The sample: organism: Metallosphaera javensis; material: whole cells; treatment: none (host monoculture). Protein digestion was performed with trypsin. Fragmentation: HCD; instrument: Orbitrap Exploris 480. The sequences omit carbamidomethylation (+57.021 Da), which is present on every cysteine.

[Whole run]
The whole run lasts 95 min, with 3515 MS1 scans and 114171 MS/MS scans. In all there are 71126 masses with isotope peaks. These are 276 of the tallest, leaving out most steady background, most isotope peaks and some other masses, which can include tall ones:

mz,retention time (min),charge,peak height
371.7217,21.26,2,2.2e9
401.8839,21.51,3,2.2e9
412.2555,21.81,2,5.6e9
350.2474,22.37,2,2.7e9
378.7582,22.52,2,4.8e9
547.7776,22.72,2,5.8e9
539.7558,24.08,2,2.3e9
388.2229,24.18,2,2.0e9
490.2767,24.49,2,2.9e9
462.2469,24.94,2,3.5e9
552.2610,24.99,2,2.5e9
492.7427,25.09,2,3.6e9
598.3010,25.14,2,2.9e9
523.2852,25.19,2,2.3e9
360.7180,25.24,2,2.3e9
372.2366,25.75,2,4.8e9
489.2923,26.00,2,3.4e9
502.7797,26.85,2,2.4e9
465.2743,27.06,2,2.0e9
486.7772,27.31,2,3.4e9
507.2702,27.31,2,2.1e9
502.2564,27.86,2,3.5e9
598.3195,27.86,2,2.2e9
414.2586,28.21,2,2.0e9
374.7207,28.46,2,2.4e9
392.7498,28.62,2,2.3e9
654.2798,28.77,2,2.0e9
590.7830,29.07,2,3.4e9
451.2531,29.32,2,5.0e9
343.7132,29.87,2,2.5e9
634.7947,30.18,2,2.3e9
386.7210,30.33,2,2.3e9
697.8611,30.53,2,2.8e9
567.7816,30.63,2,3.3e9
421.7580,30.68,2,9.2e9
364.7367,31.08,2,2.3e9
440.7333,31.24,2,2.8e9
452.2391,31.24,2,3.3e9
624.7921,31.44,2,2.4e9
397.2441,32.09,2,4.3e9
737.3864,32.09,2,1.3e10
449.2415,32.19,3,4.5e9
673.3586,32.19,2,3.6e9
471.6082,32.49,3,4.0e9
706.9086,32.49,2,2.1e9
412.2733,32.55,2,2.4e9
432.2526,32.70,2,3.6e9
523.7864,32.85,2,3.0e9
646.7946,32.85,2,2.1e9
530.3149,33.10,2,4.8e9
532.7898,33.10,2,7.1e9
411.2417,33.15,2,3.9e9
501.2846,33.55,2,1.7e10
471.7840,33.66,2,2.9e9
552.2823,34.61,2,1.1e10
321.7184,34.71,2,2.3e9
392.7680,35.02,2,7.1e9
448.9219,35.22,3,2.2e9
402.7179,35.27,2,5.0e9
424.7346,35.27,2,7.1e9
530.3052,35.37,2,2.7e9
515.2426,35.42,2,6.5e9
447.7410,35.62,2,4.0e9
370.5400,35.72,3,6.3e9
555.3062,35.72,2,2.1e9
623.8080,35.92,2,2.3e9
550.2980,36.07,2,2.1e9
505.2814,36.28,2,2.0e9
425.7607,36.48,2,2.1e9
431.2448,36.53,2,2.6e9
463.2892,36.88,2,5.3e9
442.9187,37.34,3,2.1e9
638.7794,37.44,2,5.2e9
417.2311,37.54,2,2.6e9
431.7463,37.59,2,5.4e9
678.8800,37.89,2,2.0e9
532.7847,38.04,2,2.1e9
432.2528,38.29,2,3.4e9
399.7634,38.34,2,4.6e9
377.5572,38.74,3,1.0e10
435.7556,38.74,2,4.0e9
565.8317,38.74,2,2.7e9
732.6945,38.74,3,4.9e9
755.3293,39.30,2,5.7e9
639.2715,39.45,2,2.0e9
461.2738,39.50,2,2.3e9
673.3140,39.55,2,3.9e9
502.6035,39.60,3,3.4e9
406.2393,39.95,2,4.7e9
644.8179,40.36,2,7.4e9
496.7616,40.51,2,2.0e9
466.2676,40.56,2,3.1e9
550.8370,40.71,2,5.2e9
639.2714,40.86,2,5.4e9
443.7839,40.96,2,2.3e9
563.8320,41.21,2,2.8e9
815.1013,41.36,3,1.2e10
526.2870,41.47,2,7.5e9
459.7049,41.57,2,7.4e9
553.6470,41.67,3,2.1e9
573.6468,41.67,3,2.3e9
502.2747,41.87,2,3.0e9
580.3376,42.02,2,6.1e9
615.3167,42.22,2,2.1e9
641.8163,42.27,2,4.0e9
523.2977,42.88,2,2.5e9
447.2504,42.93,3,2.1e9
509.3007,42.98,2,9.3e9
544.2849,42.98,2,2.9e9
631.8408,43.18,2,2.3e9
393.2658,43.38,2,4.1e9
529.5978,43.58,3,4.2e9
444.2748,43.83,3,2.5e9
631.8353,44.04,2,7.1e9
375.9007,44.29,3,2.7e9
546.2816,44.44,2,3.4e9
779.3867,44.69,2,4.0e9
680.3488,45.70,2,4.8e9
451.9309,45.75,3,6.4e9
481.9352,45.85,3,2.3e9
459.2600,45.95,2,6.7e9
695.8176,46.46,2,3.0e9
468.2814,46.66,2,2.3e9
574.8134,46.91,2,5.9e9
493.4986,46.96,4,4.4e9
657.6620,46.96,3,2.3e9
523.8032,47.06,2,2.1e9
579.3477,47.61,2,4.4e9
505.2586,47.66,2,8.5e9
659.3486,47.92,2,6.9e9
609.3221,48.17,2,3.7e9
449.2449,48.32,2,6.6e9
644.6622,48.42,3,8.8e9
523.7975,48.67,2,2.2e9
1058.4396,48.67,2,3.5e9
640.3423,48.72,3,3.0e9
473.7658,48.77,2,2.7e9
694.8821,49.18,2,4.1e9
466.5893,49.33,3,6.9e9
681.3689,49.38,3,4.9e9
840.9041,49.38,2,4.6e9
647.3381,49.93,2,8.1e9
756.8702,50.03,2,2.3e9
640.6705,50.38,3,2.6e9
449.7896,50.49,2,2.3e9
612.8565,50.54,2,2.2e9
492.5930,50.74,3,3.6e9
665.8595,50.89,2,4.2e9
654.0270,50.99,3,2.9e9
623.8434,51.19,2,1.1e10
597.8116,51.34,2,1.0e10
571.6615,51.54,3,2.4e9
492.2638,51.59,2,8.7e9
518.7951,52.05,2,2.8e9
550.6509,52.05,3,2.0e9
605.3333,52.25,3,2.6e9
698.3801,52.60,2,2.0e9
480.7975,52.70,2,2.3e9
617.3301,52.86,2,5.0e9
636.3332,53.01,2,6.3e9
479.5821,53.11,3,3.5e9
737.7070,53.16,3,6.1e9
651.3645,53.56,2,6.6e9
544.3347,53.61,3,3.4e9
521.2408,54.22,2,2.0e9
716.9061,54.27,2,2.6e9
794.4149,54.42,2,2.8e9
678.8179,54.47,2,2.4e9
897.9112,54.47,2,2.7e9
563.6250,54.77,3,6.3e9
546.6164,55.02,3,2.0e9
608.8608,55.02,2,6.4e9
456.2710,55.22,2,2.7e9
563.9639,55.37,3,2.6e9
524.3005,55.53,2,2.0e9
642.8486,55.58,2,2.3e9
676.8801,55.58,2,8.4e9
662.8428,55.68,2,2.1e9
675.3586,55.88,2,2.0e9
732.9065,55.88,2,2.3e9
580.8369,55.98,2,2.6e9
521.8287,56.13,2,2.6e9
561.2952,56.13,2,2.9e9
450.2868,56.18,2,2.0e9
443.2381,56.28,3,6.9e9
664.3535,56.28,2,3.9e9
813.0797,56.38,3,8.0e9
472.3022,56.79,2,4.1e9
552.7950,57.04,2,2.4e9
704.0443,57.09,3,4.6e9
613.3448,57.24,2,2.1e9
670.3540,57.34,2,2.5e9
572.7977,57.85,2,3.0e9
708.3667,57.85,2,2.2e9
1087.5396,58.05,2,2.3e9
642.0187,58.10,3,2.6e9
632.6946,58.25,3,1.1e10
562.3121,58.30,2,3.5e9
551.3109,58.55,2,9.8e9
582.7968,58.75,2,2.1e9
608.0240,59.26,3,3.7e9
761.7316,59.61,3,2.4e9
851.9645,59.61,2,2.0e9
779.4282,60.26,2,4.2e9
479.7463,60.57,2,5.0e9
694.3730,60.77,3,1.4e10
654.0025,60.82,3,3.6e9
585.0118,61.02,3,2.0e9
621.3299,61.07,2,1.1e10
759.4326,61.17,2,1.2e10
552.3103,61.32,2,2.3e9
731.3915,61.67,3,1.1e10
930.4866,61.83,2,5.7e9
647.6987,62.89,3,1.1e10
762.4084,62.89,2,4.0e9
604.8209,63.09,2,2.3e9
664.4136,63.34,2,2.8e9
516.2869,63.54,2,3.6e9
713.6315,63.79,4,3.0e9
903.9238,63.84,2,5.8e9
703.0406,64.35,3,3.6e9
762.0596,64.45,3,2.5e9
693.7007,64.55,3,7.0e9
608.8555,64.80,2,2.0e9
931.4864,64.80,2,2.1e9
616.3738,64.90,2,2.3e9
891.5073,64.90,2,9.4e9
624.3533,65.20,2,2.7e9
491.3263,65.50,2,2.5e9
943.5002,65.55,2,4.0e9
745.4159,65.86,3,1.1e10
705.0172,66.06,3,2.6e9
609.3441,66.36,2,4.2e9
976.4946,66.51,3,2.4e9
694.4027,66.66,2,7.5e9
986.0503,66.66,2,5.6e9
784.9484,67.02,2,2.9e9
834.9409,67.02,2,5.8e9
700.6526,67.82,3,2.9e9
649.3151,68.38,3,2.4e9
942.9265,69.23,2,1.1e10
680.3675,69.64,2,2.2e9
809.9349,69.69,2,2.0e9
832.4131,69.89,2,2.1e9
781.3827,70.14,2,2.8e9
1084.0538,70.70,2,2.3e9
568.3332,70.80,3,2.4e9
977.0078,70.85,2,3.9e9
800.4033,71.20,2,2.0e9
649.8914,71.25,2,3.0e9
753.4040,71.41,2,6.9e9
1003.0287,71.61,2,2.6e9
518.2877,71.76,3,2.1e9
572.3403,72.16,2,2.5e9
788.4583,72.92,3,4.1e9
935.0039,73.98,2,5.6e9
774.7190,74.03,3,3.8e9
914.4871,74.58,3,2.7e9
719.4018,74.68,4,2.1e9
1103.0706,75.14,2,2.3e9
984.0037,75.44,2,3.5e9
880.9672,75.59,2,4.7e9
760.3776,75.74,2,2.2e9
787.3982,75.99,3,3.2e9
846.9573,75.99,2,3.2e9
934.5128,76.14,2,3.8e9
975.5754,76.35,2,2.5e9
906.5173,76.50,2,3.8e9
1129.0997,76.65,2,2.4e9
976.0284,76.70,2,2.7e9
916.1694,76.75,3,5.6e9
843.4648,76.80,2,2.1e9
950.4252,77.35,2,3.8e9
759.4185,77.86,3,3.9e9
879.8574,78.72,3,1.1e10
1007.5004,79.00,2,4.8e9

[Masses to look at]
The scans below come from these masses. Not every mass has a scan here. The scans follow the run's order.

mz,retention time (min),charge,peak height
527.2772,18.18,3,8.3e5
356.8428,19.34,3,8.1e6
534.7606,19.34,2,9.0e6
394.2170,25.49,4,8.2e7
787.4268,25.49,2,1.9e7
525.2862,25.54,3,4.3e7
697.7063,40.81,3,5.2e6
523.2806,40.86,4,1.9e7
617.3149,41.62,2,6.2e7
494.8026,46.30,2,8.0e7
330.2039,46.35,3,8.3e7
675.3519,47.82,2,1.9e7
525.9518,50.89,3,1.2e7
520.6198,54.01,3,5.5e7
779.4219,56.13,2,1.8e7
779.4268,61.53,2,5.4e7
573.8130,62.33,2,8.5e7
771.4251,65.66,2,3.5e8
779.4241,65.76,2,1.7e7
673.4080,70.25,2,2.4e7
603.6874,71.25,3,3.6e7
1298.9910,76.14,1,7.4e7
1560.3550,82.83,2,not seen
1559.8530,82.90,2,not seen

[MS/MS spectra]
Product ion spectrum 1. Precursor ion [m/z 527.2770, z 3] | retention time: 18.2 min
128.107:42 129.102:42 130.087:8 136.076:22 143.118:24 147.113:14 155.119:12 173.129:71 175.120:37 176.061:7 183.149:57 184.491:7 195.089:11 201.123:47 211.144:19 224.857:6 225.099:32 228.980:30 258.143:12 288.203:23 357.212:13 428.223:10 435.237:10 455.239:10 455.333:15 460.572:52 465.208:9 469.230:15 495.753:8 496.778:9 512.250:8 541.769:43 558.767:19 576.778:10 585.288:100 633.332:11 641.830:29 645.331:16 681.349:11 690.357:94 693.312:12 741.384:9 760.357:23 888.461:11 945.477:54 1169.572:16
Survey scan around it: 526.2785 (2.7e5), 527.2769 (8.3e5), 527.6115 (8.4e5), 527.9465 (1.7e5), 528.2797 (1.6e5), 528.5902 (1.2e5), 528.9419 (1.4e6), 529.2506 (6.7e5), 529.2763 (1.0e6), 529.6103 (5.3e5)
Best hit: VTPISHGKDNNQ(deam)IR [0.50]; VTPISHGKDNN(deam)QIR [0.25]; VTPISHGKDN(deam)NQIR [0.20]
Too few site-determining ions to place the modification firmly.
Marked peaks (best match):
| m/z | ion |
|---|---|
| 175.120 | y(1)+ |
| 288.203 | y(2)+ |
| 645.331 | y(5)+ |
| 760.357 | y(6)+ |
| 888.461 | y(7)+ |
| 945.477 | y(8)+ |
| 541.769 | y(9)++ |
| 1169.572 | y(10)+ |
| 585.288 | y(10)++ |
| 641.830 | y(11)++ |
| 428.223 | y(11)+++ |
| 690.357 | y(12)++ |
| 460.572 | y(12)+++ |
| 201.123 | b(2)+ |
| 576.778 | y(10)-NH3++ |
| 681.349 | y(12)-H2O++ |
| 173.129 | a(2)+ |
| 183.149 | int(PI-CO) |
| 195.089 | int(HG) |
| 211.144 | int(PI) |
| 225.099 | int(SH) |
| 435.237 | int(PISH) |

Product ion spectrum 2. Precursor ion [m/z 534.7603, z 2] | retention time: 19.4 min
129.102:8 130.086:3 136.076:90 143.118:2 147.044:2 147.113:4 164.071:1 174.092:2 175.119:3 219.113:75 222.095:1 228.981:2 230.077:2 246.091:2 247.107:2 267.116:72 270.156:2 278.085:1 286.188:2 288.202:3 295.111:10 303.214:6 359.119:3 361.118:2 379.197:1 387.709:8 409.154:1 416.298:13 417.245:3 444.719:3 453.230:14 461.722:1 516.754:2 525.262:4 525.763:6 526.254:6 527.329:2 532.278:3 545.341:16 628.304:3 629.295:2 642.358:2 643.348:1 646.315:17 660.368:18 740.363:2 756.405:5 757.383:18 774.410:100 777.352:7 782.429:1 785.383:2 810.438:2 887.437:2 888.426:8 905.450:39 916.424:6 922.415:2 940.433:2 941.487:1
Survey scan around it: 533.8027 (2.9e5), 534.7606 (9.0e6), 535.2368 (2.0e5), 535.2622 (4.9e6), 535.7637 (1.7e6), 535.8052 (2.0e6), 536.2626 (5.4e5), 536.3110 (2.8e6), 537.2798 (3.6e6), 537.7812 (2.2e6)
Best hit: YMNDEIRK [0.99]
Marked peaks:
| m/z | ion |
|---|---|
| 147.113 | y(1)+ |
| 303.214 | y(2)+ |
| 416.298 | y(3)+ |
| 545.341 | y(4)+ |
| 660.368 | y(5)+ |
| 774.410 | y(6)+ |
| 387.709 | y(6)++ |
| 905.450 | y(7)+ |
| 453.230 | y(7)++ |
| 295.111 | b(2)+ |
| 409.154 | b(3)+ |
| 922.415 | b(7)+ |
| 129.102 | y(1)-H2O+ |
| 130.086 | y(1)-NH3+ |
| 286.188 | y(2)-NH3+ |
| 527.329 | y(4)-H2O+ |
| 642.358 | y(5)-H2O+ |
| 756.405 | y(6)-H2O+ |
| 757.383 | y(6)-NH3+ |
| 379.197 | y(6)-NH3++ |
| 887.437 | y(7)-H2O+ |
| 888.426 | y(7)-NH3+ |
| 444.719 | y(7)-NH3++ |
| 267.116 | a(2)+ |
| 230.077 | int(ND) |
| 246.091 | int(MN) |
| 359.119 | int(NDE) |
| 361.118 | int(MND) |
| 136.076 | Y immonium |

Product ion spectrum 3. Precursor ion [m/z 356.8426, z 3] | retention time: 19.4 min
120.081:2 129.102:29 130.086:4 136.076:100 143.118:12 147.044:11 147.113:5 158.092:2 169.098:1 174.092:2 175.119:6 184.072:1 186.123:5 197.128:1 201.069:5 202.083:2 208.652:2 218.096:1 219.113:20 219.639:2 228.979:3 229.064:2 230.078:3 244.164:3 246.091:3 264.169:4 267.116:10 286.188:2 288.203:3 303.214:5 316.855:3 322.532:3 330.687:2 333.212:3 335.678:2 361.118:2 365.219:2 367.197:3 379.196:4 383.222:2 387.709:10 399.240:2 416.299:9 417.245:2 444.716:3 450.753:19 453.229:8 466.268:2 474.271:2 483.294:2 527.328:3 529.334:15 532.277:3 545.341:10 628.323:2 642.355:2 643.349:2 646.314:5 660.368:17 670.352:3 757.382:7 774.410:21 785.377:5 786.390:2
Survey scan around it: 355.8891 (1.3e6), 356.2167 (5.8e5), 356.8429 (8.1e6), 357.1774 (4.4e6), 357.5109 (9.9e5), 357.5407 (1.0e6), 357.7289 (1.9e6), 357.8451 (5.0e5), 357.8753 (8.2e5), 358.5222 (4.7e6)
The same neutral mass as scan 2, in a different charge state and at about the same time. Shared peaks include scan 2's y(1)+, y(2)+, y(3)+, y(4)+, y(5)+, y(6)+, y(6)++ and y(7)++.
Best hit: YMNDEIRK [0.99]
Marked peaks:
| m/z | ion |
|---|---|
| 147.113 | y(1)+ |
| 303.214 | y(2)+ |
| 416.299 | y(3)+ |
| 208.652 | y(3)++ |
| 545.341 | y(4)+ |
| 660.368 | y(5)+ |
| 330.687 | y(5)++ |
| 774.410 | y(6)+ |
| 387.709 | y(6)++ |
| 453.229 | y(7)++ |
| 129.102 | y(1)-H2O+ |
| 130.086 | y(1)-NH3+ |
| 286.188 | y(2)-NH3+ |
| 527.328 | y(4)-H2O+ |
| 264.169 | y(4)-H2O++ |
| 642.355 | y(5)-H2O+ |
| 757.382 | y(6)-NH3+ |
| 379.196 | y(6)-NH3++ |
| 444.716 | y(7)-NH3++ |
| 267.116 | a(2)+ |
| 202.083 | int(ND-CO) |
| 218.096 | int(MN-CO) |
| 230.078 | int(ND) |
| 246.091 | int(MN) |
| 361.118 | int(MND) |
| 136.076 | Y immonium |

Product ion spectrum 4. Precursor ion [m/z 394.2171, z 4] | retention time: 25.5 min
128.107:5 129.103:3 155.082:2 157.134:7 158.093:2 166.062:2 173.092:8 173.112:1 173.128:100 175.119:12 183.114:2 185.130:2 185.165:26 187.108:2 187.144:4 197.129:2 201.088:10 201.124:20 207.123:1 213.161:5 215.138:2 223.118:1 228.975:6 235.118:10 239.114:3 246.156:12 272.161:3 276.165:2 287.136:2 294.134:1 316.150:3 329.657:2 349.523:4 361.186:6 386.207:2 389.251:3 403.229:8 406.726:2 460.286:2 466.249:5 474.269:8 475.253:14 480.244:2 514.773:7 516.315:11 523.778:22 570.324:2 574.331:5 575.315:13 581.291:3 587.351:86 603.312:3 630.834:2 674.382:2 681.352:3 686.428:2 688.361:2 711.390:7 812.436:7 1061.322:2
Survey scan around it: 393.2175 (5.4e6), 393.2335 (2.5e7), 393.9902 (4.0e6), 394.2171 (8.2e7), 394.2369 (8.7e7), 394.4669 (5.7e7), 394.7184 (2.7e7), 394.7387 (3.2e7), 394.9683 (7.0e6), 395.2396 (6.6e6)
Best hit: VITVDPHTHNALTR [0.99]
Marked peaks:
| m/z | ion |
|---|---|
| 175.119 | y(1)+ |
| 276.165 | y(2)+ |
| 389.251 | y(3)+ |
| 460.286 | y(4)+ |
| 574.331 | y(5)+ |
| 711.390 | y(6)+ |
| 812.436 | y(7)+ |
| 406.726 | y(7)++ |
| 475.253 | y(8)++ |
| 523.778 | y(9)++ |
| 349.523 | y(9)+++ |
| 581.291 | y(10)++ |
| 630.834 | y(11)++ |
| 681.352 | y(12)++ |
| 213.161 | b(2)+ |
| 158.093 | y(1)-NH3+ |
| 466.249 | y(8)-H2O++ |
| 514.773 | y(9)-H2O++ |
| 185.165 | a(2)+ |
| 316.150 | int(TVD) |

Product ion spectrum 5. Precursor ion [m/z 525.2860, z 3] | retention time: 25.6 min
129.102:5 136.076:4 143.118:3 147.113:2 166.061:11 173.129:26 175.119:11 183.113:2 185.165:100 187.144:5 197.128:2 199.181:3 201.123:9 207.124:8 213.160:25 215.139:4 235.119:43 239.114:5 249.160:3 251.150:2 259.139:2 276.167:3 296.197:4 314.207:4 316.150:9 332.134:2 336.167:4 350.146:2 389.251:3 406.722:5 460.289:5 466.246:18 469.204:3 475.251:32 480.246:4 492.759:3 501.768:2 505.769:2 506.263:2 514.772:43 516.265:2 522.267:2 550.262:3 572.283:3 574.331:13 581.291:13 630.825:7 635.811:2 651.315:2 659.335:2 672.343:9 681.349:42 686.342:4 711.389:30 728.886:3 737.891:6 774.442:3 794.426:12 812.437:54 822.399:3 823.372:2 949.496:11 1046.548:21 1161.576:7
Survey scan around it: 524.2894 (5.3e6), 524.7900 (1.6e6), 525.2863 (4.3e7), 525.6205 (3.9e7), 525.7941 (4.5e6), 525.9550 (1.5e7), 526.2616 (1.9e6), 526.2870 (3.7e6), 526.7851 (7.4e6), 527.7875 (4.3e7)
Same neutral mass as scan 4, in a different charge state and at about the same time. The peaks in common include that scan's y(5)+, y(6)+, y(7)+, y(7)++, y(8)++, y(10)++, y(11)++ and y(12)++.
Best hit: VITVDPHTHNALTR [0.99]
Marked peaks:
| m/z | ion |
|---|---|
| 175.119 | y(1)+ |
| 276.167 | y(2)+ |
| 389.251 | y(3)+ |
| 460.289 | y(4)+ |
| 574.331 | y(5)+ |
| 711.389 | y(6)+ |
| 812.437 | y(7)+ |
| 406.722 | y(7)++ |
| 949.496 | y(8)+ |
| 475.251 | y(8)++ |
| 1046.548 | y(9)+ |
| 1161.576 | y(10)+ |
| 581.291 | y(10)++ |
| 630.825 | y(11)++ |
| 681.349 | y(12)++ |
| 737.891 | y(13)++ |
| 213.160 | b(2)+ |
| 314.207 | b(3)+ |
| 259.139 | y(2)-NH3+ |
| 794.426 | y(7)-H2O+ |
| 466.246 | y(8)-H2O++ |
| 514.772 | y(9)-H2O++ |
| 572.283 | y(10)-H2O++ |
| 672.343 | y(12)-H2O++ |
| 728.886 | y(13)-H2O++ |
| 296.197 | b(3)-H2O+ |
| 185.165 | a(2)+ |
| 173.129 | int(TV-CO) |
| 183.113 | int(TV-H2O) |
| 187.144 | int(IT-CO) |
| 197.128 | int(IT-H2O) |
| 201.123 | int(TV) |
| 207.124 | int(PH-CO) |
| 215.139 | int(IT) |
| 235.119 | int(PH) |
| 239.114 | int(HT) |
| 316.150 | int(TVD) |
| 336.167 | int(PHT) |
| 350.146 | int(DPH) |

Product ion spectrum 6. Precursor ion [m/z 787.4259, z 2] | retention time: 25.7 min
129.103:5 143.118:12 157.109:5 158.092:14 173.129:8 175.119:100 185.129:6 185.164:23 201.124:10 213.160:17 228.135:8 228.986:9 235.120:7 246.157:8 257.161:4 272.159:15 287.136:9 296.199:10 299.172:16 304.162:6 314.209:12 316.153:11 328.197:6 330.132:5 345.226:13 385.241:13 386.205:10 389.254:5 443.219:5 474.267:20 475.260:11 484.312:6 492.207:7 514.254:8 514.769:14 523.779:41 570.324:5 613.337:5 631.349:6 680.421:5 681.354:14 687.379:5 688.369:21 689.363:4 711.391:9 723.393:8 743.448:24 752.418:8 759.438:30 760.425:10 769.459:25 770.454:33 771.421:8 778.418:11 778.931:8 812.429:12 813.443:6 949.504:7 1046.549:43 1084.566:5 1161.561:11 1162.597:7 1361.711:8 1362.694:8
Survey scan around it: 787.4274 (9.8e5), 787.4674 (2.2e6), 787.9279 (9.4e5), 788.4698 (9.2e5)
Same neutral mass as scan 5, at another charge and at about the same time. Recurring here: scan 5's y(3)+, y(6)+, y(7)+, y(8)+, y(8)++, y(9)+, y(10)+ and y(12)++.
Best hit: VITVDPHTHNALTR [0.99]
Marked peaks:
| m/z | ion |
|---|---|
| 175.119 | y(1)+ |
| 389.254 | y(3)+ |
| 711.391 | y(6)+ |
| 812.429 | y(7)+ |
| 949.504 | y(8)+ |
| 475.260 | y(8)++ |
| 1046.549 | y(9)+ |
| 523.779 | y(9)++ |
| 1161.561 | y(10)+ |
| 1361.711 | y(12)+ |
| 681.354 | y(12)++ |
| 213.160 | b(2)+ |
| 314.209 | b(3)+ |
| 157.109 | y(1)-H2O+ |
| 158.092 | y(1)-NH3+ |
| 514.769 | y(9)-H2O++ |
| 296.199 | b(3)-H2O+ |
| 185.164 | a(2)+ |
| 778.418 | prec-H2O++ |
| 173.129 | int(TV-CO) |
| 185.129 | int(AL) |
| 201.124 | int(TV) |
| 235.120 | int(PH) |
| 299.172 | int(NAL) |
| 316.153 | int(TVD) |

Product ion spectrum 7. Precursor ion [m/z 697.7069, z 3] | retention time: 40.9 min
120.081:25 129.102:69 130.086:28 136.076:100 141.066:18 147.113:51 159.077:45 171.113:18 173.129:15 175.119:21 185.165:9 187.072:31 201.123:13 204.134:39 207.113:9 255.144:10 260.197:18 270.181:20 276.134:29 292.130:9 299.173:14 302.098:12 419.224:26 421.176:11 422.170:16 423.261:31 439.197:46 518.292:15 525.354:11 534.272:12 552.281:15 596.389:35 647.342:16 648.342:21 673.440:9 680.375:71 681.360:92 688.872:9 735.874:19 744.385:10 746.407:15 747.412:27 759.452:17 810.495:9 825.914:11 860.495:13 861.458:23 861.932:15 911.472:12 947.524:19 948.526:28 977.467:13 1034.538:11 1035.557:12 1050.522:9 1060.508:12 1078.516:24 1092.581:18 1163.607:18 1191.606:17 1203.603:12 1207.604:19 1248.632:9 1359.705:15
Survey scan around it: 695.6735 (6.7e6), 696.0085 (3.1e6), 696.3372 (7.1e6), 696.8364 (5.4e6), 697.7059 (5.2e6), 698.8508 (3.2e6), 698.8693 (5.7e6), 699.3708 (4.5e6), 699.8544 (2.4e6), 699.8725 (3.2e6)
Best hit: IGVVAYQGSFEEHALSVKR selected as M+1 [0.90]
Marked peaks:
| m/z | ion |
|---|---|
| 175.119 | y(1)+ |
| 673.440 | y(6)+ |
| 810.495 | y(7)+ |
| 1359.705 | y(12)+ |
| 744.385 | y(13)++ |
| 825.914 | y(14)++ |
| 171.113 | b(2)+ |
| 270.181 | b(3)+ |
| 735.874 | y(13)-NH3++ |
| 120.081 | F immonium |
| 136.076 | Y immonium |

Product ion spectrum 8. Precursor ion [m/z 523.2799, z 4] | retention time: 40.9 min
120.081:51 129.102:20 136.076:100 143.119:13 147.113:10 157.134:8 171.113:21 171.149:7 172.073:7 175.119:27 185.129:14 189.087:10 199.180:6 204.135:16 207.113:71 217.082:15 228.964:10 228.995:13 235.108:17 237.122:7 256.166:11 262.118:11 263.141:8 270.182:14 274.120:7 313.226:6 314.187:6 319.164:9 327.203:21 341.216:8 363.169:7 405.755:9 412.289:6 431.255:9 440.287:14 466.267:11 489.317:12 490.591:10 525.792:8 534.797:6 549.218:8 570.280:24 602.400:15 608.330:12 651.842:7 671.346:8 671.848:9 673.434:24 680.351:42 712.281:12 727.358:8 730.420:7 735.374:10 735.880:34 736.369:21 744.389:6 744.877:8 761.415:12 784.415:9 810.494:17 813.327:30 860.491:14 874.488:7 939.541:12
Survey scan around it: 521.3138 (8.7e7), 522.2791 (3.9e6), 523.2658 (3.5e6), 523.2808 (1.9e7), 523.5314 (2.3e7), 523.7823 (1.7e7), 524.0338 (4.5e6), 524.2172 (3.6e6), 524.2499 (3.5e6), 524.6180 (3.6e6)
Best hit: IGVVAYQGSFEEHALSVKR [0.99]
Marked peaks:
| m/z | ion |
|---|---|
| 175.119 | y(1)+ |
| 489.317 | y(4)+ |
| 602.400 | y(5)+ |
| 673.434 | y(6)+ |
| 810.494 | y(7)+ |
| 405.755 | y(7)++ |
| 939.541 | y(8)+ |
| 534.797 | y(9)++ |
| 608.330 | y(10)++ |
| 651.842 | y(11)++ |
| 680.351 | y(12)++ |
| 744.389 | y(13)++ |
| 171.113 | b(2)+ |
| 270.182 | b(3)+ |
| 440.287 | b(5)+ |
| 525.792 | y(9)-H2O++ |
| 671.346 | y(12)-H2O++ |
| 671.848 | y(12)-NH3++ |
| 735.374 | y(13)-H2O++ |
| 735.880 | y(13)-NH3++ |
| 143.119 | a(2)+ |
| 157.134 | int(AL-CO) |
| 185.129 | int(AL) |
| 207.113 | int(AY-CO) |
| 235.108 | int(AY) |
| 256.166 | int(GVV) |
| 327.203 | int(GVVA) |
| 363.169 | int(AYQ) |
| 120.081 | F immonium |
| 136.076 | Y immonium |

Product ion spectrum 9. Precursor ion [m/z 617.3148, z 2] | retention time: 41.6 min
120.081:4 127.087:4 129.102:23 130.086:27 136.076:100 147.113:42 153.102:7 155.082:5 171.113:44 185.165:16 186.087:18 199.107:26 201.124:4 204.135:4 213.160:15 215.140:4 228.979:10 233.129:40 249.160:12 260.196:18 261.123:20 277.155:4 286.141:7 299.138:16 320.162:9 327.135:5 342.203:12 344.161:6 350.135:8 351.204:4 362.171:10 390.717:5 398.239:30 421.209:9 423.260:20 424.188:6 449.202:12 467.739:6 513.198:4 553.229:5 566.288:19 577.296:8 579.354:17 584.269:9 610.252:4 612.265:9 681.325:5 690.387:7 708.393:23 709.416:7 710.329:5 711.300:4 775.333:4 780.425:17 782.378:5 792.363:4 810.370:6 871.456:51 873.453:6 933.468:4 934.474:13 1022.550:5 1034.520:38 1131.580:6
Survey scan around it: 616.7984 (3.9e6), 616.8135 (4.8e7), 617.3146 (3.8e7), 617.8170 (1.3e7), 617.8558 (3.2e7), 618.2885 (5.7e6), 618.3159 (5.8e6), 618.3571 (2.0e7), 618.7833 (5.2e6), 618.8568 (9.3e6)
Best hit: TPYYEGVYIK selected as M+1 [0.99]
Marked peaks:
| m/z | ion |
|---|---|
| 147.113 | y(1)+ |
| 260.196 | y(2)+ |
| 423.260 | y(3)+ |
| 579.354 | y(5)+ |
| 708.393 | y(6)+ |
| 871.456 | y(7)+ |
| 1034.520 | y(8)+ |
| 1131.580 | y(9)+ |
| 566.288 | y(9)++ |
| 199.107 | b(2)+ |
| 362.171 | b(3)+ |
| 711.300 | b(6)+ |
| 810.370 | b(7)+ |
| 129.102 | y(1)-H2O+ |
| 130.086 | y(1)-NH3+ |
| 690.387 | y(6)-H2O+ |
| 344.161 | b(3)-H2O+ |
| 792.363 | b(7)-H2O+ |
| 171.113 | a(2)+ |
| 782.378 | a(7)+ |
| 233.129 | int(PY-CO) |
| 249.160 | int(YI-CO) |
| 261.123 | int(PY) |
| 277.155 | int(YI) |
| 286.141 | int(EGV) |
| 299.138 | int(YY-CO) |
| 320.162 | int(GVY) |
| 327.135 | int(YY) |
| 350.135 | int(YEG) |
| 424.188 | int(PYY) |
| 449.202 | int(YEGV) |
| 513.198 | int(YYEG) |
| 553.229 | int(PYYE) |
| 610.252 | int(PYYEG) |
| 136.076 | Y immonium |

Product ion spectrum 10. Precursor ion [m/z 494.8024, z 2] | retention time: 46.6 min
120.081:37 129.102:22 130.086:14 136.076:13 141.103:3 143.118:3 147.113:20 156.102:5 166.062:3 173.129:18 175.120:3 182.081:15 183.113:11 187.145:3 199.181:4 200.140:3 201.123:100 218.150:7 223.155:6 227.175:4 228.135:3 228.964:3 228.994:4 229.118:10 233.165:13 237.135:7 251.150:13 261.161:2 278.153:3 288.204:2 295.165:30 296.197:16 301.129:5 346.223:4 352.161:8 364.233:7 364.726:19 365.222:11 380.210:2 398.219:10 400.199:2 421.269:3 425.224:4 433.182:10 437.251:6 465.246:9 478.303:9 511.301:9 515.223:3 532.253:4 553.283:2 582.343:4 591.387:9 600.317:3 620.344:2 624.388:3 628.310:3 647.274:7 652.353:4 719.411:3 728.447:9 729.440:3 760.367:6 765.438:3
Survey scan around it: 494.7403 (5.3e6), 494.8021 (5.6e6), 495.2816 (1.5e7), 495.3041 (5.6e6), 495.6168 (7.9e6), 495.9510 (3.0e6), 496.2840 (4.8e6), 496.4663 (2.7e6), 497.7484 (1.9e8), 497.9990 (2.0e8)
Best hit: FLHLIFAK [0.99]
Marked peaks:
| m/z | ion |
|---|---|
| 147.113 | y(1)+ |
| 218.150 | y(2)+ |
| 365.222 | y(3)+ |
| 478.303 | y(4)+ |
| 591.387 | y(5)+ |
| 296.197 | y(5)++ |
| 728.447 | y(6)+ |
| 364.726 | y(6)++ |
| 421.269 | y(7)++ |
| 261.161 | b(2)+ |
| 398.219 | b(3)+ |
| 511.301 | b(4)+ |
| 624.388 | b(5)+ |
| 129.102 | y(1)-H2O+ |
| 130.086 | y(1)-NH3+ |
| 200.140 | y(2)-H2O+ |
| 201.123 | y(2)-NH3+ |
| 380.210 | b(3)-H2O+ |
| 233.165 | a(2)+ |
| 199.181 | int(LI-CO) |
| 223.155 | int(LH-CO) |
| 227.175 | int(LI) |
| 251.150 | int(LH) |
| 364.233 | int(LHL) |
| 120.081 | F immonium |

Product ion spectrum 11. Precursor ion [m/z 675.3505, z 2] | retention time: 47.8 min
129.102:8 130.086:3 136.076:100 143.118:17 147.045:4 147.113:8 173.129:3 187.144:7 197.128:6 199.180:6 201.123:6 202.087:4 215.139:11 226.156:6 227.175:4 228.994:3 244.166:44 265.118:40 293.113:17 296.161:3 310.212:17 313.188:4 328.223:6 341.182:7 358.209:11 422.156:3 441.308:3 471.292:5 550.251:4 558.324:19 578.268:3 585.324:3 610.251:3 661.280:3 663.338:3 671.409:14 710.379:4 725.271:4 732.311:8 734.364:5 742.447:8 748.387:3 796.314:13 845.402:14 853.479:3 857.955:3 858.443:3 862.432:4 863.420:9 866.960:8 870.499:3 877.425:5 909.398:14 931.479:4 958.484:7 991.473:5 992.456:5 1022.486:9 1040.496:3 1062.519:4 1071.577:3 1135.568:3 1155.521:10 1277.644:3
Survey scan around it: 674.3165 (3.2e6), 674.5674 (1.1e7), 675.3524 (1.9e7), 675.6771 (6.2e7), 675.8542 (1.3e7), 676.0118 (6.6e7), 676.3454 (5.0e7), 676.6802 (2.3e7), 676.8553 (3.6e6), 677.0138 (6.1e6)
Best hit: LTILLADNSM(ox)DK [0.99]
Marked peaks:
| m/z | ion |
|---|---|
| 147.113 | y(1)+ |
| 610.251 | y(5)+ |
| 725.271 | y(6)+ |
| 796.314 | y(7)+ |
| 909.398 | y(8)+ |
| 1022.486 | y(9)+ |
| 1135.568 | y(10)+ |
| 215.139 | b(2)+ |
| 328.223 | b(3)+ |
| 441.308 | b(4)+ |
| 129.102 | y(1)-H2O+ |
| 130.086 | y(1)-NH3+ |
| 661.280 | y(6)-CH4SO+ |
| 845.402 | y(8)-CH4SO+ |
| 958.484 | y(9)-CH4SO+ |
| 197.128 | b(2)-H2O+ |
| 310.212 | b(3)-H2O+ |
| 187.144 | a(2)+ |

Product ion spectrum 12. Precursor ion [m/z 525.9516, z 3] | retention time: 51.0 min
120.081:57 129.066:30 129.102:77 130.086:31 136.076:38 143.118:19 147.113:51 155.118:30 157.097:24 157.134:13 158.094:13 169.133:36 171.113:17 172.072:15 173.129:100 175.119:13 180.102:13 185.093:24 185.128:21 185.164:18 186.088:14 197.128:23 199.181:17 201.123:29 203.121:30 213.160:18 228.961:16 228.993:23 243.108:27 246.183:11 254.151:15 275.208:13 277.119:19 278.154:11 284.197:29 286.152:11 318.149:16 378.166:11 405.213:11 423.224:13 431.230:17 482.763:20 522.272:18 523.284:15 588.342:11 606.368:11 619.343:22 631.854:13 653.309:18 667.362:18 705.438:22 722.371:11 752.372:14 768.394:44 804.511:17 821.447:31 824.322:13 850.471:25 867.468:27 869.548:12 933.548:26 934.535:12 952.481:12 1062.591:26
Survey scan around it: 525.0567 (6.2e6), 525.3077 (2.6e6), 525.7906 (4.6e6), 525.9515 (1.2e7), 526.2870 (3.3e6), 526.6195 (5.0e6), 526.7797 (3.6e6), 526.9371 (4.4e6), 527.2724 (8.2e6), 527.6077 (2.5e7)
Best hit: AGNASLEEVVM(ox)ALKK [0.99]
Marked peaks:
| m/z | ion |
|---|---|
| 147.113 | y(1)+ |
| 275.208 | y(2)+ |
| 606.368 | y(5)+ |
| 705.438 | y(6)+ |
| 804.511 | y(7)+ |
| 933.548 | y(8)+ |
| 1062.591 | y(9)+ |
| 588.342 | y(10)++ |
| 631.854 | y(11)++ |
| 129.066 | b(2)+ |
| 243.108 | b(3)+ |
| 129.102 | y(1)-H2O+ |
| 130.086 | y(1)-NH3+ |
| 869.548 | y(8)-CH4SO+ |
| 523.284 | y(9)-NH3++ |
| 952.481 | b(10)-H2O+ |
| 318.149 | int(VM(ox)A) |
| 431.230 | int(VM(ox)AL) |

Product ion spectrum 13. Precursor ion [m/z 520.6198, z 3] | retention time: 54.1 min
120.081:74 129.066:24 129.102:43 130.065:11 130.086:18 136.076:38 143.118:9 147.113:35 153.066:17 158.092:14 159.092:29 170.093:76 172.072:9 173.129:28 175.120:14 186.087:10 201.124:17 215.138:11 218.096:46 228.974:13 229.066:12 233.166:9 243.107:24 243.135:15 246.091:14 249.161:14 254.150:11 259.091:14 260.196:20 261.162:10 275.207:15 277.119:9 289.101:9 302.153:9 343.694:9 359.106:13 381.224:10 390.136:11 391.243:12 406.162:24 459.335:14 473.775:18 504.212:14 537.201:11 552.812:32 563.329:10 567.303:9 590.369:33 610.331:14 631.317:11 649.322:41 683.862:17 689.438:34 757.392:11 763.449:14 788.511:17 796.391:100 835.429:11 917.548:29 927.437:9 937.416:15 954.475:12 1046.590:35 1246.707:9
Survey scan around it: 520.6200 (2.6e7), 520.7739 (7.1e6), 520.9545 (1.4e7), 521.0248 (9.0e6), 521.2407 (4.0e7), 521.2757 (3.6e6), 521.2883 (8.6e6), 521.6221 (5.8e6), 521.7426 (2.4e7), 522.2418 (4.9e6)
Compared with scan 12, the neutral mass is about 16.00 Da lighter. Recurring here: scan 12's b(2)+, b(3)+, y(1)+ and y(2)+. Moved by the same mass: scan 12's y(5)+ to 590.369, y(6)+ to 689.438, y(7)+ to 788.511, y(8)+ to 917.548, y(9)+ to 1046.590.
Best hit: AGNASLEEVVMALKK [0.99]
Marked peaks:
| m/z | ion |
|---|---|
| 147.113 | y(1)+ |
| 275.207 | y(2)+ |
| 590.369 | y(5)+ |
| 689.438 | y(6)+ |
| 788.511 | y(7)+ |
| 917.548 | y(8)+ |
| 1046.590 | y(9)+ |
| 1246.707 | y(11)+ |
| 129.066 | b(2)+ |
| 243.107 | b(3)+ |
| 129.102 | y(1)-H2O+ |
| 130.086 | y(1)-NH3+ |
| 302.153 | int(VMA) |

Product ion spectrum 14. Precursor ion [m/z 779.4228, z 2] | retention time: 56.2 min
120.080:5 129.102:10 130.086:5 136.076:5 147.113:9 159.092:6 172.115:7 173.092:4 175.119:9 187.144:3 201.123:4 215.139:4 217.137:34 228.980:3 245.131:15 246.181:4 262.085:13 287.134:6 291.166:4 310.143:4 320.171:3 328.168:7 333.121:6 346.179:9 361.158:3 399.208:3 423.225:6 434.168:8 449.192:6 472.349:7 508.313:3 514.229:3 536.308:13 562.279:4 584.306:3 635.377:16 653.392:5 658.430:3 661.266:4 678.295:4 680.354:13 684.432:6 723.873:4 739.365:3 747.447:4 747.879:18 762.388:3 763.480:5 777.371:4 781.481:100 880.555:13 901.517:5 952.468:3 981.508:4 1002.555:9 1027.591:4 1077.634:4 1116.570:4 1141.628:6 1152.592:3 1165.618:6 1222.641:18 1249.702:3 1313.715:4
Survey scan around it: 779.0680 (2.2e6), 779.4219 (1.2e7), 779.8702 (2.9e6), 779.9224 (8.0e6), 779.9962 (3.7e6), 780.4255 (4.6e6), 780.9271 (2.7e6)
Best hit: MITANM(ox)VPPDLLVK [0.99]
Marked peaks:
| m/z | ion |
|---|---|
| 147.113 | y(1)+ |
| 246.181 | y(2)+ |
| 472.349 | y(4)+ |
| 684.432 | y(6)+ |
| 781.481 | y(7)+ |
| 880.555 | y(8)+ |
| 1027.591 | y(9)+ |
| 1141.628 | y(10)+ |
| 1313.715 | y(12)+ |
| 245.131 | b(2)+ |
| 346.179 | b(3)+ |
| 678.295 | b(6)+ |
| 777.371 | b(7)+ |
| 129.102 | y(1)-H2O+ |
| 130.086 | y(1)-NH3+ |
| 1077.634 | y(10)-CH4SO+ |
| 328.168 | b(3)-H2O+ |
| 399.208 | b(4)-H2O+ |
| 514.229 | b(5)-NH3+ |
| 661.266 | b(6)-NH3+ |
| 217.137 | a(2)+ |
| 173.092 | int(TA) |
| 187.144 | int(IT-CO) |
| 215.139 | int(IT) |
| 262.085 | int(NM(ox)) |
| 287.134 | int(TAN) |
| 333.121 | int(ANM(ox)) |
| 423.225 | int(PPDL) |
| 434.168 | int(TANM(ox)) |
| 536.308 | int(PPDLL) |
| 635.377 | int(PPDLLV) |

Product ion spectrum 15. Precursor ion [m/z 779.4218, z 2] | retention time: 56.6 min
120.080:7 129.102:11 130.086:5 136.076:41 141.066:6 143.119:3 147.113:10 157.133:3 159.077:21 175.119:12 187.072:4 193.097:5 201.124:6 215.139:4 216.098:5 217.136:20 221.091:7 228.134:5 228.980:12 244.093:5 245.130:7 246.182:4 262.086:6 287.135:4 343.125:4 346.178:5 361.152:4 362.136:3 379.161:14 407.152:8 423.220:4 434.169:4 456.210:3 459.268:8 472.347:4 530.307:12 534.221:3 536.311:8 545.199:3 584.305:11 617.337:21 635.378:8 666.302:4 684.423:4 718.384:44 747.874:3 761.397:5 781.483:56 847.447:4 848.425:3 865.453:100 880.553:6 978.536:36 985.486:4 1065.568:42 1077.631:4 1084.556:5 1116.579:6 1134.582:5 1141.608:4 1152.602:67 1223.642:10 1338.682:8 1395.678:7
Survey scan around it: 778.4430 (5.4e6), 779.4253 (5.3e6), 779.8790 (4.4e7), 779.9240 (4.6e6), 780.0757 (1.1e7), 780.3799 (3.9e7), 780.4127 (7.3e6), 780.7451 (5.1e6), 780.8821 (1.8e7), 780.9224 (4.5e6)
Same precursor as scan 14 and at about the same time. The peaks in common include that scan's b(3)+, y(1)+, y(2)+, y(4)+, y(6)+, y(7)+, y(8)+ and y(10)+.
Best hit: MITANM(ox)VPPDLLVK [0.99]
Marked peaks:
| m/z | ion |
|---|---|
| 147.113 | y(1)+ |
| 246.182 | y(2)+ |
| 472.347 | y(4)+ |
| 684.423 | y(6)+ |
| 781.483 | y(7)+ |
| 880.553 | y(8)+ |
| 1141.608 | y(10)+ |
| 245.130 | b(2)+ |
| 346.178 | b(3)+ |
| 129.102 | y(1)-H2O+ |
| 130.086 | y(1)-NH3+ |
| 1077.631 | y(10)-CH4SO+ |
| 217.136 | a(2)+ |

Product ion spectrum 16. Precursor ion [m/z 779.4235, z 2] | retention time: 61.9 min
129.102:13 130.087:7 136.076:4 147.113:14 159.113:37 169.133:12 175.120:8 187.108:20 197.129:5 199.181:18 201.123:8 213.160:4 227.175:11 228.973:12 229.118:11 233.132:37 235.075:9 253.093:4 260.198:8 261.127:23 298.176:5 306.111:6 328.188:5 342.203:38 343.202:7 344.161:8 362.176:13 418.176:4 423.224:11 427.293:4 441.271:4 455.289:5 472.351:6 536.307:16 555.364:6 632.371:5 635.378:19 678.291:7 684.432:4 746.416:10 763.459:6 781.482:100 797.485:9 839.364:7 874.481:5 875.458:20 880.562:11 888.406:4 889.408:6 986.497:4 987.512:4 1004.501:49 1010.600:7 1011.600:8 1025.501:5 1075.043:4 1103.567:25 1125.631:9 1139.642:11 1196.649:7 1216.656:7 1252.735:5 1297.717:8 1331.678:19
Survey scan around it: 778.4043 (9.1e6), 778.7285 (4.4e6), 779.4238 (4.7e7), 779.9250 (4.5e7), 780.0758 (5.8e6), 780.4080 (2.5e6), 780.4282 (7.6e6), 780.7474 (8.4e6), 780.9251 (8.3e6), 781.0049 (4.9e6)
Same precursor as scan 14, but 6 min later. A modification may sit on another residue here, which would move the fragments between the two sites. Shared peaks include scan 14's b(6)+, y(1)+, y(4)+, y(6)+, y(7)+ and y(8)+.
Best hit: M(ox)ITANMVPPDLLVK [0.98]
Marked peaks:
| m/z | ion |
|---|---|
| 147.113 | y(1)+ |
| 472.351 | y(4)+ |
| 684.432 | y(6)+ |
| 781.482 | y(7)+ |
| 880.562 | y(8)+ |
| 1011.600 | y(9)+ |
| 1125.631 | y(10)+ |
| 1297.717 | y(12)+ |
| 261.127 | b(2)+ |
| 362.176 | b(3)+ |
| 678.291 | b(6)+ |
| 129.102 | y(1)-H2O+ |
| 130.087 | y(1)-NH3+ |
| 763.459 | y(7)-H2O+ |
| 197.129 | b(2)-CH4SO+ |
| 298.176 | b(3)-CH4SO+ |
| 344.161 | b(3)-H2O+ |
| 233.132 | a(2)+ |
| 418.176 | int(TANM) |
| 423.224 | int(PPDL) |
| 441.271 | int(DLLV) |
| 536.307 | int(PPDLL) |
| 635.378 | int(PPDLLV) |
Likely also present: LLDLVEENSGLTVR (2+), giving y(1)+ 175.120, b(2)+ 227.175, b(3)+ 342.203, b(4)+ 455.289, y(6)+ 632.371, y(7)+ 746.416, y(8)+ 875.458, y(9)+ 1004.501, y(10)+ 1103.567, y(11)+ 1216.656, y(12)+ 1331.678

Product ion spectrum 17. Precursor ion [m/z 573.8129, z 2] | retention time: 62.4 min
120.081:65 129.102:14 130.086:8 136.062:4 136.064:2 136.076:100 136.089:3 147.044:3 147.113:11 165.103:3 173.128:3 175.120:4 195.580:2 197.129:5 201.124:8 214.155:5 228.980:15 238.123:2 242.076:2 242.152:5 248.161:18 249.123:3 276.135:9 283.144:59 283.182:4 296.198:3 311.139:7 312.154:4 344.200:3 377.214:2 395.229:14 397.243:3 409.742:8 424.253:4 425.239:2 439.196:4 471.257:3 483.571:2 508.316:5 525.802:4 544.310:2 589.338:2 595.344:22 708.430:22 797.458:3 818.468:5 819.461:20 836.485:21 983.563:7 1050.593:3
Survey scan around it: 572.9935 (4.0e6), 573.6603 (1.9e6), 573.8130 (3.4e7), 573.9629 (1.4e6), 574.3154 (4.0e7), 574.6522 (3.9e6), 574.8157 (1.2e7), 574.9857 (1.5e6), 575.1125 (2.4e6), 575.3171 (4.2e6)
Best hit: YFQISLFTK [0.99]
Marked peaks:
| m/z | ion |
|---|---|
| 147.113 | y(1)+ |
| 248.161 | y(2)+ |
| 395.229 | y(3)+ |
| 508.316 | y(4)+ |
| 595.344 | y(5)+ |
| 708.430 | y(6)+ |
| 836.485 | y(7)+ |
| 983.563 | y(8)+ |
| 311.139 | b(2)+ |
| 439.196 | b(3)+ |
| 129.102 | y(1)-H2O+ |
| 130.086 | y(1)-NH3+ |
| 377.214 | y(3)-H2O+ |
| 818.468 | y(7)-H2O+ |
| 819.461 | y(7)-NH3+ |
| 409.742 | y(7)-H2O++ |
| 283.144 | a(2)+ |
| 173.128 | int(IS-CO) |
| 201.124 | int(IS) |
| 214.155 | int(QI-CO) |
| 242.152 | int(QI) |
| 249.123 | int(FT) |
| 276.135 | int(FQ) |
| 120.081 | F immonium |
| 136.076 | Y immonium |

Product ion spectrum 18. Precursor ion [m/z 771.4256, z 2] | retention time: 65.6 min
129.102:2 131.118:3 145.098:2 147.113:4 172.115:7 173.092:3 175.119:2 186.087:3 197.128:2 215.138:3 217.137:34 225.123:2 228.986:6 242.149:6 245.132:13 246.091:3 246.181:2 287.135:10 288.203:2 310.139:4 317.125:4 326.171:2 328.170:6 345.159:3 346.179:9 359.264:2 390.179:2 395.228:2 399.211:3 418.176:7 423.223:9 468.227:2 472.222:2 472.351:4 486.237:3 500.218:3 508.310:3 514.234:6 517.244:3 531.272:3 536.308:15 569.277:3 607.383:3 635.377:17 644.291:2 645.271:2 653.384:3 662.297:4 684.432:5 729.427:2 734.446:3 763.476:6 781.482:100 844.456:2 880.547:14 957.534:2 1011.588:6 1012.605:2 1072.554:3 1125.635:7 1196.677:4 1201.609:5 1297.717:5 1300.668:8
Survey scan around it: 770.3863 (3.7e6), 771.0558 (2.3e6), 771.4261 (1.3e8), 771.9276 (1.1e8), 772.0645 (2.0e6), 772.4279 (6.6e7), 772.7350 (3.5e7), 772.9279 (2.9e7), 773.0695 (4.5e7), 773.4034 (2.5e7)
Relative to scan 15, the neutral mass is about 15.99 Da lighter. Recurring here: that scan's b(2)+, b(3)+, y(1)+, y(2)+, y(4)+, y(6)+, y(7)+ and y(8)+. Moved by the same mass: that scan's y(10)+ to 1125.635.
Best hit: MITANMVPPDLLVK [0.99]
Marked peaks:
| m/z | ion |
|---|---|
| 147.113 | y(1)+ |
| 246.181 | y(2)+ |
| 359.264 | y(3)+ |
| 472.351 | y(4)+ |
| 684.432 | y(6)+ |
| 781.482 | y(7)+ |
| 880.547 | y(8)+ |
| 1011.588 | y(9)+ |
| 1125.635 | y(10)+ |
| 1196.677 | y(11)+ |
| 1297.717 | y(12)+ |
| 245.132 | b(2)+ |
| 346.179 | b(3)+ |
| 662.297 | b(6)+ |
| 129.102 | y(1)-H2O+ |
| 763.476 | y(7)-H2O+ |
| 328.170 | b(3)-H2O+ |
| 399.211 | b(4)-H2O+ |
| 514.234 | b(5)-NH3+ |
| 644.291 | b(6)-H2O+ |
| 645.271 | b(6)-NH3+ |
| 217.137 | a(2)+ |
| 145.098 | int(TA-CO) |
| 173.092 | int(TA) |
| 186.087 | int(AN) |
| 197.128 | int(VP) |
| 215.138 | int(IT) |
| 246.091 | int(NM) |
| 287.135 | int(TAN) |
| 310.139 | int(PPD) |
| 317.125 | int(ANM) |
| 326.171 | int(PDL) |
| 345.159 | int(NMV) |
| 418.176 | int(TANM) |
| 423.223 | int(PPDL) |
| 536.308 | int(PPDLL) |
| 635.377 | int(PPDLLV) |

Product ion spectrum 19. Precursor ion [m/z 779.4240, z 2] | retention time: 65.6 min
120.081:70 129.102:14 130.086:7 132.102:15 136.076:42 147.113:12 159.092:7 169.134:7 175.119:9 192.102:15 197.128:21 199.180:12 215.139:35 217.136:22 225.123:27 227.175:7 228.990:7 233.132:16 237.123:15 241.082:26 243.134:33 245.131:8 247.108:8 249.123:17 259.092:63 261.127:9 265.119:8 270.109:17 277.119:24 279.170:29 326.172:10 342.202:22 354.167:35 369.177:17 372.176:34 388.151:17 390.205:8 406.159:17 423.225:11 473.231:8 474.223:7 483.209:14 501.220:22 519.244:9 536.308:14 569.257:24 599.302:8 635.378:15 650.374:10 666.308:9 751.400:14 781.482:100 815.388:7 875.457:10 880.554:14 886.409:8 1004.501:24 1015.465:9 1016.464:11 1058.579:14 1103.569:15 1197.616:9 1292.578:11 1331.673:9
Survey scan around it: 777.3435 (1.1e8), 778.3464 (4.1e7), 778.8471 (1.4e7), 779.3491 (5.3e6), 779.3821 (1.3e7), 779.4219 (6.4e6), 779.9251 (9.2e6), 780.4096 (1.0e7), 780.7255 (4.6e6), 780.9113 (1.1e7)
Same precursor as scan 16, but 4 min later. A modification may sit on another residue here, which would move the fragments between the two sites. Shared peaks include that scan's y(1)+, y(7)+ and y(8)+.
Best hit: MITANM(ox)VPPDLLVK [0.65]; LLDLVEENSGLTVR [0.10]; M(ox)ITANMVPPDLLVK [0.05]
Marked peaks (best match):
| m/z | ion |
|---|---|
| 147.113 | y(1)+ |
| 781.482 | y(7)+ |
| 880.554 | y(8)+ |
| 245.131 | b(2)+ |
| 129.102 | y(1)-H2O+ |
| 130.086 | y(1)-NH3+ |
| 217.136 | a(2)+ |

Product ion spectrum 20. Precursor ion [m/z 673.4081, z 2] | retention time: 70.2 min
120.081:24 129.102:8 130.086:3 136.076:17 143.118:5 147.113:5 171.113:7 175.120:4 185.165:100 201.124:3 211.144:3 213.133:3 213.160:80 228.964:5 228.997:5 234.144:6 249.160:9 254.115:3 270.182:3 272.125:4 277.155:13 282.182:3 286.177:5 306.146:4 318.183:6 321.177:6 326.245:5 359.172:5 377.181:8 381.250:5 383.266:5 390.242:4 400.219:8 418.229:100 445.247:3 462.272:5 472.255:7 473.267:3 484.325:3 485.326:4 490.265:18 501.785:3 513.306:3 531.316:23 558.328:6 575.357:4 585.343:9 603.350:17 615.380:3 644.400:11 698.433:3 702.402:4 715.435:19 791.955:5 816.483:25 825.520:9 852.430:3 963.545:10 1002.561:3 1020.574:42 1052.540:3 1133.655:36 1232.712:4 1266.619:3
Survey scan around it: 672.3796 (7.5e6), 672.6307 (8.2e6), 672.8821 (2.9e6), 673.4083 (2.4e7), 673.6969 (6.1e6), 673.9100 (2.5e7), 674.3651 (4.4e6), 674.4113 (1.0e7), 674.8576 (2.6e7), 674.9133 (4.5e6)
Best hit: IVIGFTALLPSSK [0.99]
Marked peaks:
| m/z | ion |
|---|---|
| 147.113 | y(1)+ |
| 234.144 | y(2)+ |
| 321.177 | y(3)+ |
| 418.229 | y(4)+ |
| 531.316 | y(5)+ |
| 644.400 | y(6)+ |
| 715.435 | y(7)+ |
| 816.483 | y(8)+ |
| 963.545 | y(9)+ |
| 1020.574 | y(10)+ |
| 1133.655 | y(11)+ |
| 213.160 | b(2)+ |
| 326.245 | b(3)+ |
| 383.266 | b(4)+ |
| 129.102 | y(1)-H2O+ |
| 130.086 | y(1)-NH3+ |
| 400.219 | y(4)-H2O+ |
| 513.306 | y(5)-H2O+ |
| 1002.561 | y(10)-H2O+ |
| 501.785 | y(10)-H2O++ |
| 558.328 | y(11)-H2O++ |
| 185.165 | a(2)+ |
| 143.118 | int(IG-CO) |
| 171.113 | int(IG) |
| 211.144 | int(LP) |
| 254.115 | int(PSS-H2O) |
| 270.182 | int(VIG) |
| 272.125 | int(PSS) |
| 286.177 | int(TAL) |
| 306.146 | int(GFT) |
| 318.183 | int(IGF) |
| 377.181 | int(GFTA) |
| 120.081 | F immonium |

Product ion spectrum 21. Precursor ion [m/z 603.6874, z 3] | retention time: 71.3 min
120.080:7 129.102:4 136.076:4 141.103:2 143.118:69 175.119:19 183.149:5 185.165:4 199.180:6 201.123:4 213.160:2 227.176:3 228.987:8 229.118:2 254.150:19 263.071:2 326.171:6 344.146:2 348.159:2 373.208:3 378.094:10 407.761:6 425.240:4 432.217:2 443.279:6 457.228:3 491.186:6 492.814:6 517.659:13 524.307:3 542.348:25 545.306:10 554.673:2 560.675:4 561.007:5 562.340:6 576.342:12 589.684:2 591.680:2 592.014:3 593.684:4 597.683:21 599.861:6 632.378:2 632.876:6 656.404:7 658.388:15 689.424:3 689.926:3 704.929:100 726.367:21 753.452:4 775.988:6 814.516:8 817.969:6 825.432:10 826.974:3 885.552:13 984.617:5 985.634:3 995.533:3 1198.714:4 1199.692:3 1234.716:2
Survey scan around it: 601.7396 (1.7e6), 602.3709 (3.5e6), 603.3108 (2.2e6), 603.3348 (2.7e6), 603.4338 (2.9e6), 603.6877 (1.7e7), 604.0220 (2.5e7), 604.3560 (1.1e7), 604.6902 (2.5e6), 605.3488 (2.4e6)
Best hit: (ac)-SEKPIDLVVKLLQER [0.99]
Marked peaks:
| m/z | ion |
|---|---|
| 175.119 | y(1)+ |
| 432.217 | y(3)+ |
| 545.306 | y(4)+ |
| 658.388 | y(5)+ |
| 885.552 | y(7)+ |
| 443.279 | y(7)++ |
| 984.617 | y(8)+ |
| 492.814 | y(8)++ |
| 775.988 | y(13)++ |
| 517.659 | y(13)+++ |
| 560.675 | y(14)+++ |
| 825.432 | b(7)+ |
| 576.342 | b(10)++ |
| 632.876 | b(11)++ |
| 689.424 | b(12)++ |
| 753.452 | b(13)++ |
| 817.969 | b(14)++ |
| 597.683 | prec-H2O+++ |
| 326.171 | int(PID) |
| 561.007 | y(14)+++ 13C |
| 689.926 | b(12)++ 13C |

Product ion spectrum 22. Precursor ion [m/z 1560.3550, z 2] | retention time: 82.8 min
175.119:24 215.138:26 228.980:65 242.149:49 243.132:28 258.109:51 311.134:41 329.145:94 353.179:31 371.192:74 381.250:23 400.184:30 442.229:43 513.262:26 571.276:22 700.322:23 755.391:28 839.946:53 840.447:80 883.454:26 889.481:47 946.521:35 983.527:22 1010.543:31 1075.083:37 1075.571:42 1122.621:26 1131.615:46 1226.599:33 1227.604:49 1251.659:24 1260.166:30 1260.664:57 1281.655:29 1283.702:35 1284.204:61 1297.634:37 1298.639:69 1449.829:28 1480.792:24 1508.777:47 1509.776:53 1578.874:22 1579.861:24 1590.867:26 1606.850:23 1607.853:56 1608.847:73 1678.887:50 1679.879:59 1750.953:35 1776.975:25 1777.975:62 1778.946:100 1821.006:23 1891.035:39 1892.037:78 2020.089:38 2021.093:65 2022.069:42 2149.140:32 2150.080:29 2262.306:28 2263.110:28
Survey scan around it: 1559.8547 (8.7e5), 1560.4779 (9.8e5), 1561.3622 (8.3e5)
Best hit: EAQIEEEQ(deam)IRAPIVAVLEQLQEAALITI selected as M+1 [0.70]
Marked peaks:
| m/z | ion |
|---|---|
| 329.145 | b(3)+ |
| 442.229 | b(4)+ |
| 571.276 | b(5)+ |
| 700.322 | b(6)+ |
| 1227.604 | b(10)+ |
| 1298.639 | b(11)+ |
| 1508.777 | b(13)+ |
| 1607.853 | b(14)+ |
| 1678.887 | b(15)+ |
| 839.946 | b(15)++ |
| 1777.975 | b(16)+ |
| 889.481 | b(16)++ |
| 1891.035 | b(17)+ |
| 2020.089 | b(18)+ |
| 1010.543 | b(18)++ |
| 215.138 | y(2)-H2O+ |
| 311.134 | b(3)-H2O+ |
| 1122.621 | b(20)-NH3++ |
| 1579.861 | a(14)+ |
| 840.447 | b(15)++ 13C |
| 1509.776 | b(13)+ 13C |
| 1608.847 | b(14)+ 13C |
| 1679.879 | b(15)+ 13C |
| 1892.037 | b(17)+ 13C |
| 2021.093 | b(18)+ 13C |

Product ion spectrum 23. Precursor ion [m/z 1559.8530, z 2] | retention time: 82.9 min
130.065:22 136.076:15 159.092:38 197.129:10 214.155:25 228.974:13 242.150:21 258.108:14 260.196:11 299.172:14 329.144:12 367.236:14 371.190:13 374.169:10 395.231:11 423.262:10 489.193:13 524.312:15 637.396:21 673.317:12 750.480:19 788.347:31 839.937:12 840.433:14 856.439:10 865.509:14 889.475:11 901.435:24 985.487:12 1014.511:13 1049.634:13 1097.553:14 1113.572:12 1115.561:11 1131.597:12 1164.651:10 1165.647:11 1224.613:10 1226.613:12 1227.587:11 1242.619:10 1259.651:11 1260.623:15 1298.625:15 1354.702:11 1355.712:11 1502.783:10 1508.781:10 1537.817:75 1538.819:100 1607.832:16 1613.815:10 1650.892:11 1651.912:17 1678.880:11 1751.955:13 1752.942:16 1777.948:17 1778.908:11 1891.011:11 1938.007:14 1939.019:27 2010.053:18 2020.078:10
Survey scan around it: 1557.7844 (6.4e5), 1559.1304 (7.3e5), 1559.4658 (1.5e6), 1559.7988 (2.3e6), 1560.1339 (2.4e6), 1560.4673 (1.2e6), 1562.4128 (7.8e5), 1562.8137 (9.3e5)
Best hit: EAQIEEEQ(deam)IRAPIVAVLEQLQEAALITI [0.70]
Marked peaks:
| m/z | ion |
|---|---|
| 329.144 | b(3)+ |
| 1227.587 | b(10)+ |
| 1298.625 | b(11)+ |
| 1508.781 | b(13)+ |
| 1607.832 | b(14)+ |
| 1678.880 | b(15)+ |
| 839.937 | b(15)++ |
| 1777.948 | b(16)+ |
| 889.475 | b(16)++ |
| 1891.011 | b(17)+ |
| 2020.078 | b(18)+ |
| 1259.651 | b(22)++ |
| 840.433 | b(15)++ 13C |

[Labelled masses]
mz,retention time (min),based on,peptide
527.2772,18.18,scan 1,VTPISHGKDNNQ(deam)IR (site uncertain)
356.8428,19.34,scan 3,YMNDEIRK
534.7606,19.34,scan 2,YMNDEIRK
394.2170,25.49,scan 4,VITVDPHTHNALTR
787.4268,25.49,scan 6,VITVDPHTHNALTR
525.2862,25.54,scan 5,VITVDPHTHNALTR
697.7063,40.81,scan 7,IGVVAYQGSFEEHALSVKR selected as M+1
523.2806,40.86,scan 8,IGVVAYQGSFEEHALSVKR
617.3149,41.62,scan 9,TPYYEGVYIK selected as M+1
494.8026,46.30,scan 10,FLHLIFAK
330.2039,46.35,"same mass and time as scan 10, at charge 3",FLHLIFAK
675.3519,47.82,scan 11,LTILLADNSM(ox)DK
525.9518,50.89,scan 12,AGNASLEEVVM(ox)ALKK
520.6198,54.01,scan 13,AGNASLEEVVMALKK
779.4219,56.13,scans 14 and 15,MITANM(ox)VPPDLLVK
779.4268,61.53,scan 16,M(ox)ITANMVPPDLLVK
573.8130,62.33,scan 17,YFQISLFTK
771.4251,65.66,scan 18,MITANMVPPDLLVK
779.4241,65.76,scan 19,MITANM(ox)VPPDLLVK (uncertain)
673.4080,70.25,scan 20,IVIGFTALLPSSK
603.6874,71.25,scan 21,(ac)-SEKPIDLVVKLLQER
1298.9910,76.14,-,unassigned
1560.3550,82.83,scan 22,EAQIEEEQ(deam)IRAPIVAVLEQLQEAALITI selected as M+1 (uncertain)
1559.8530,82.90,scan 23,EAQIEEEQ(deam)IRAPIVAVLEQLQEAALITI (uncertain)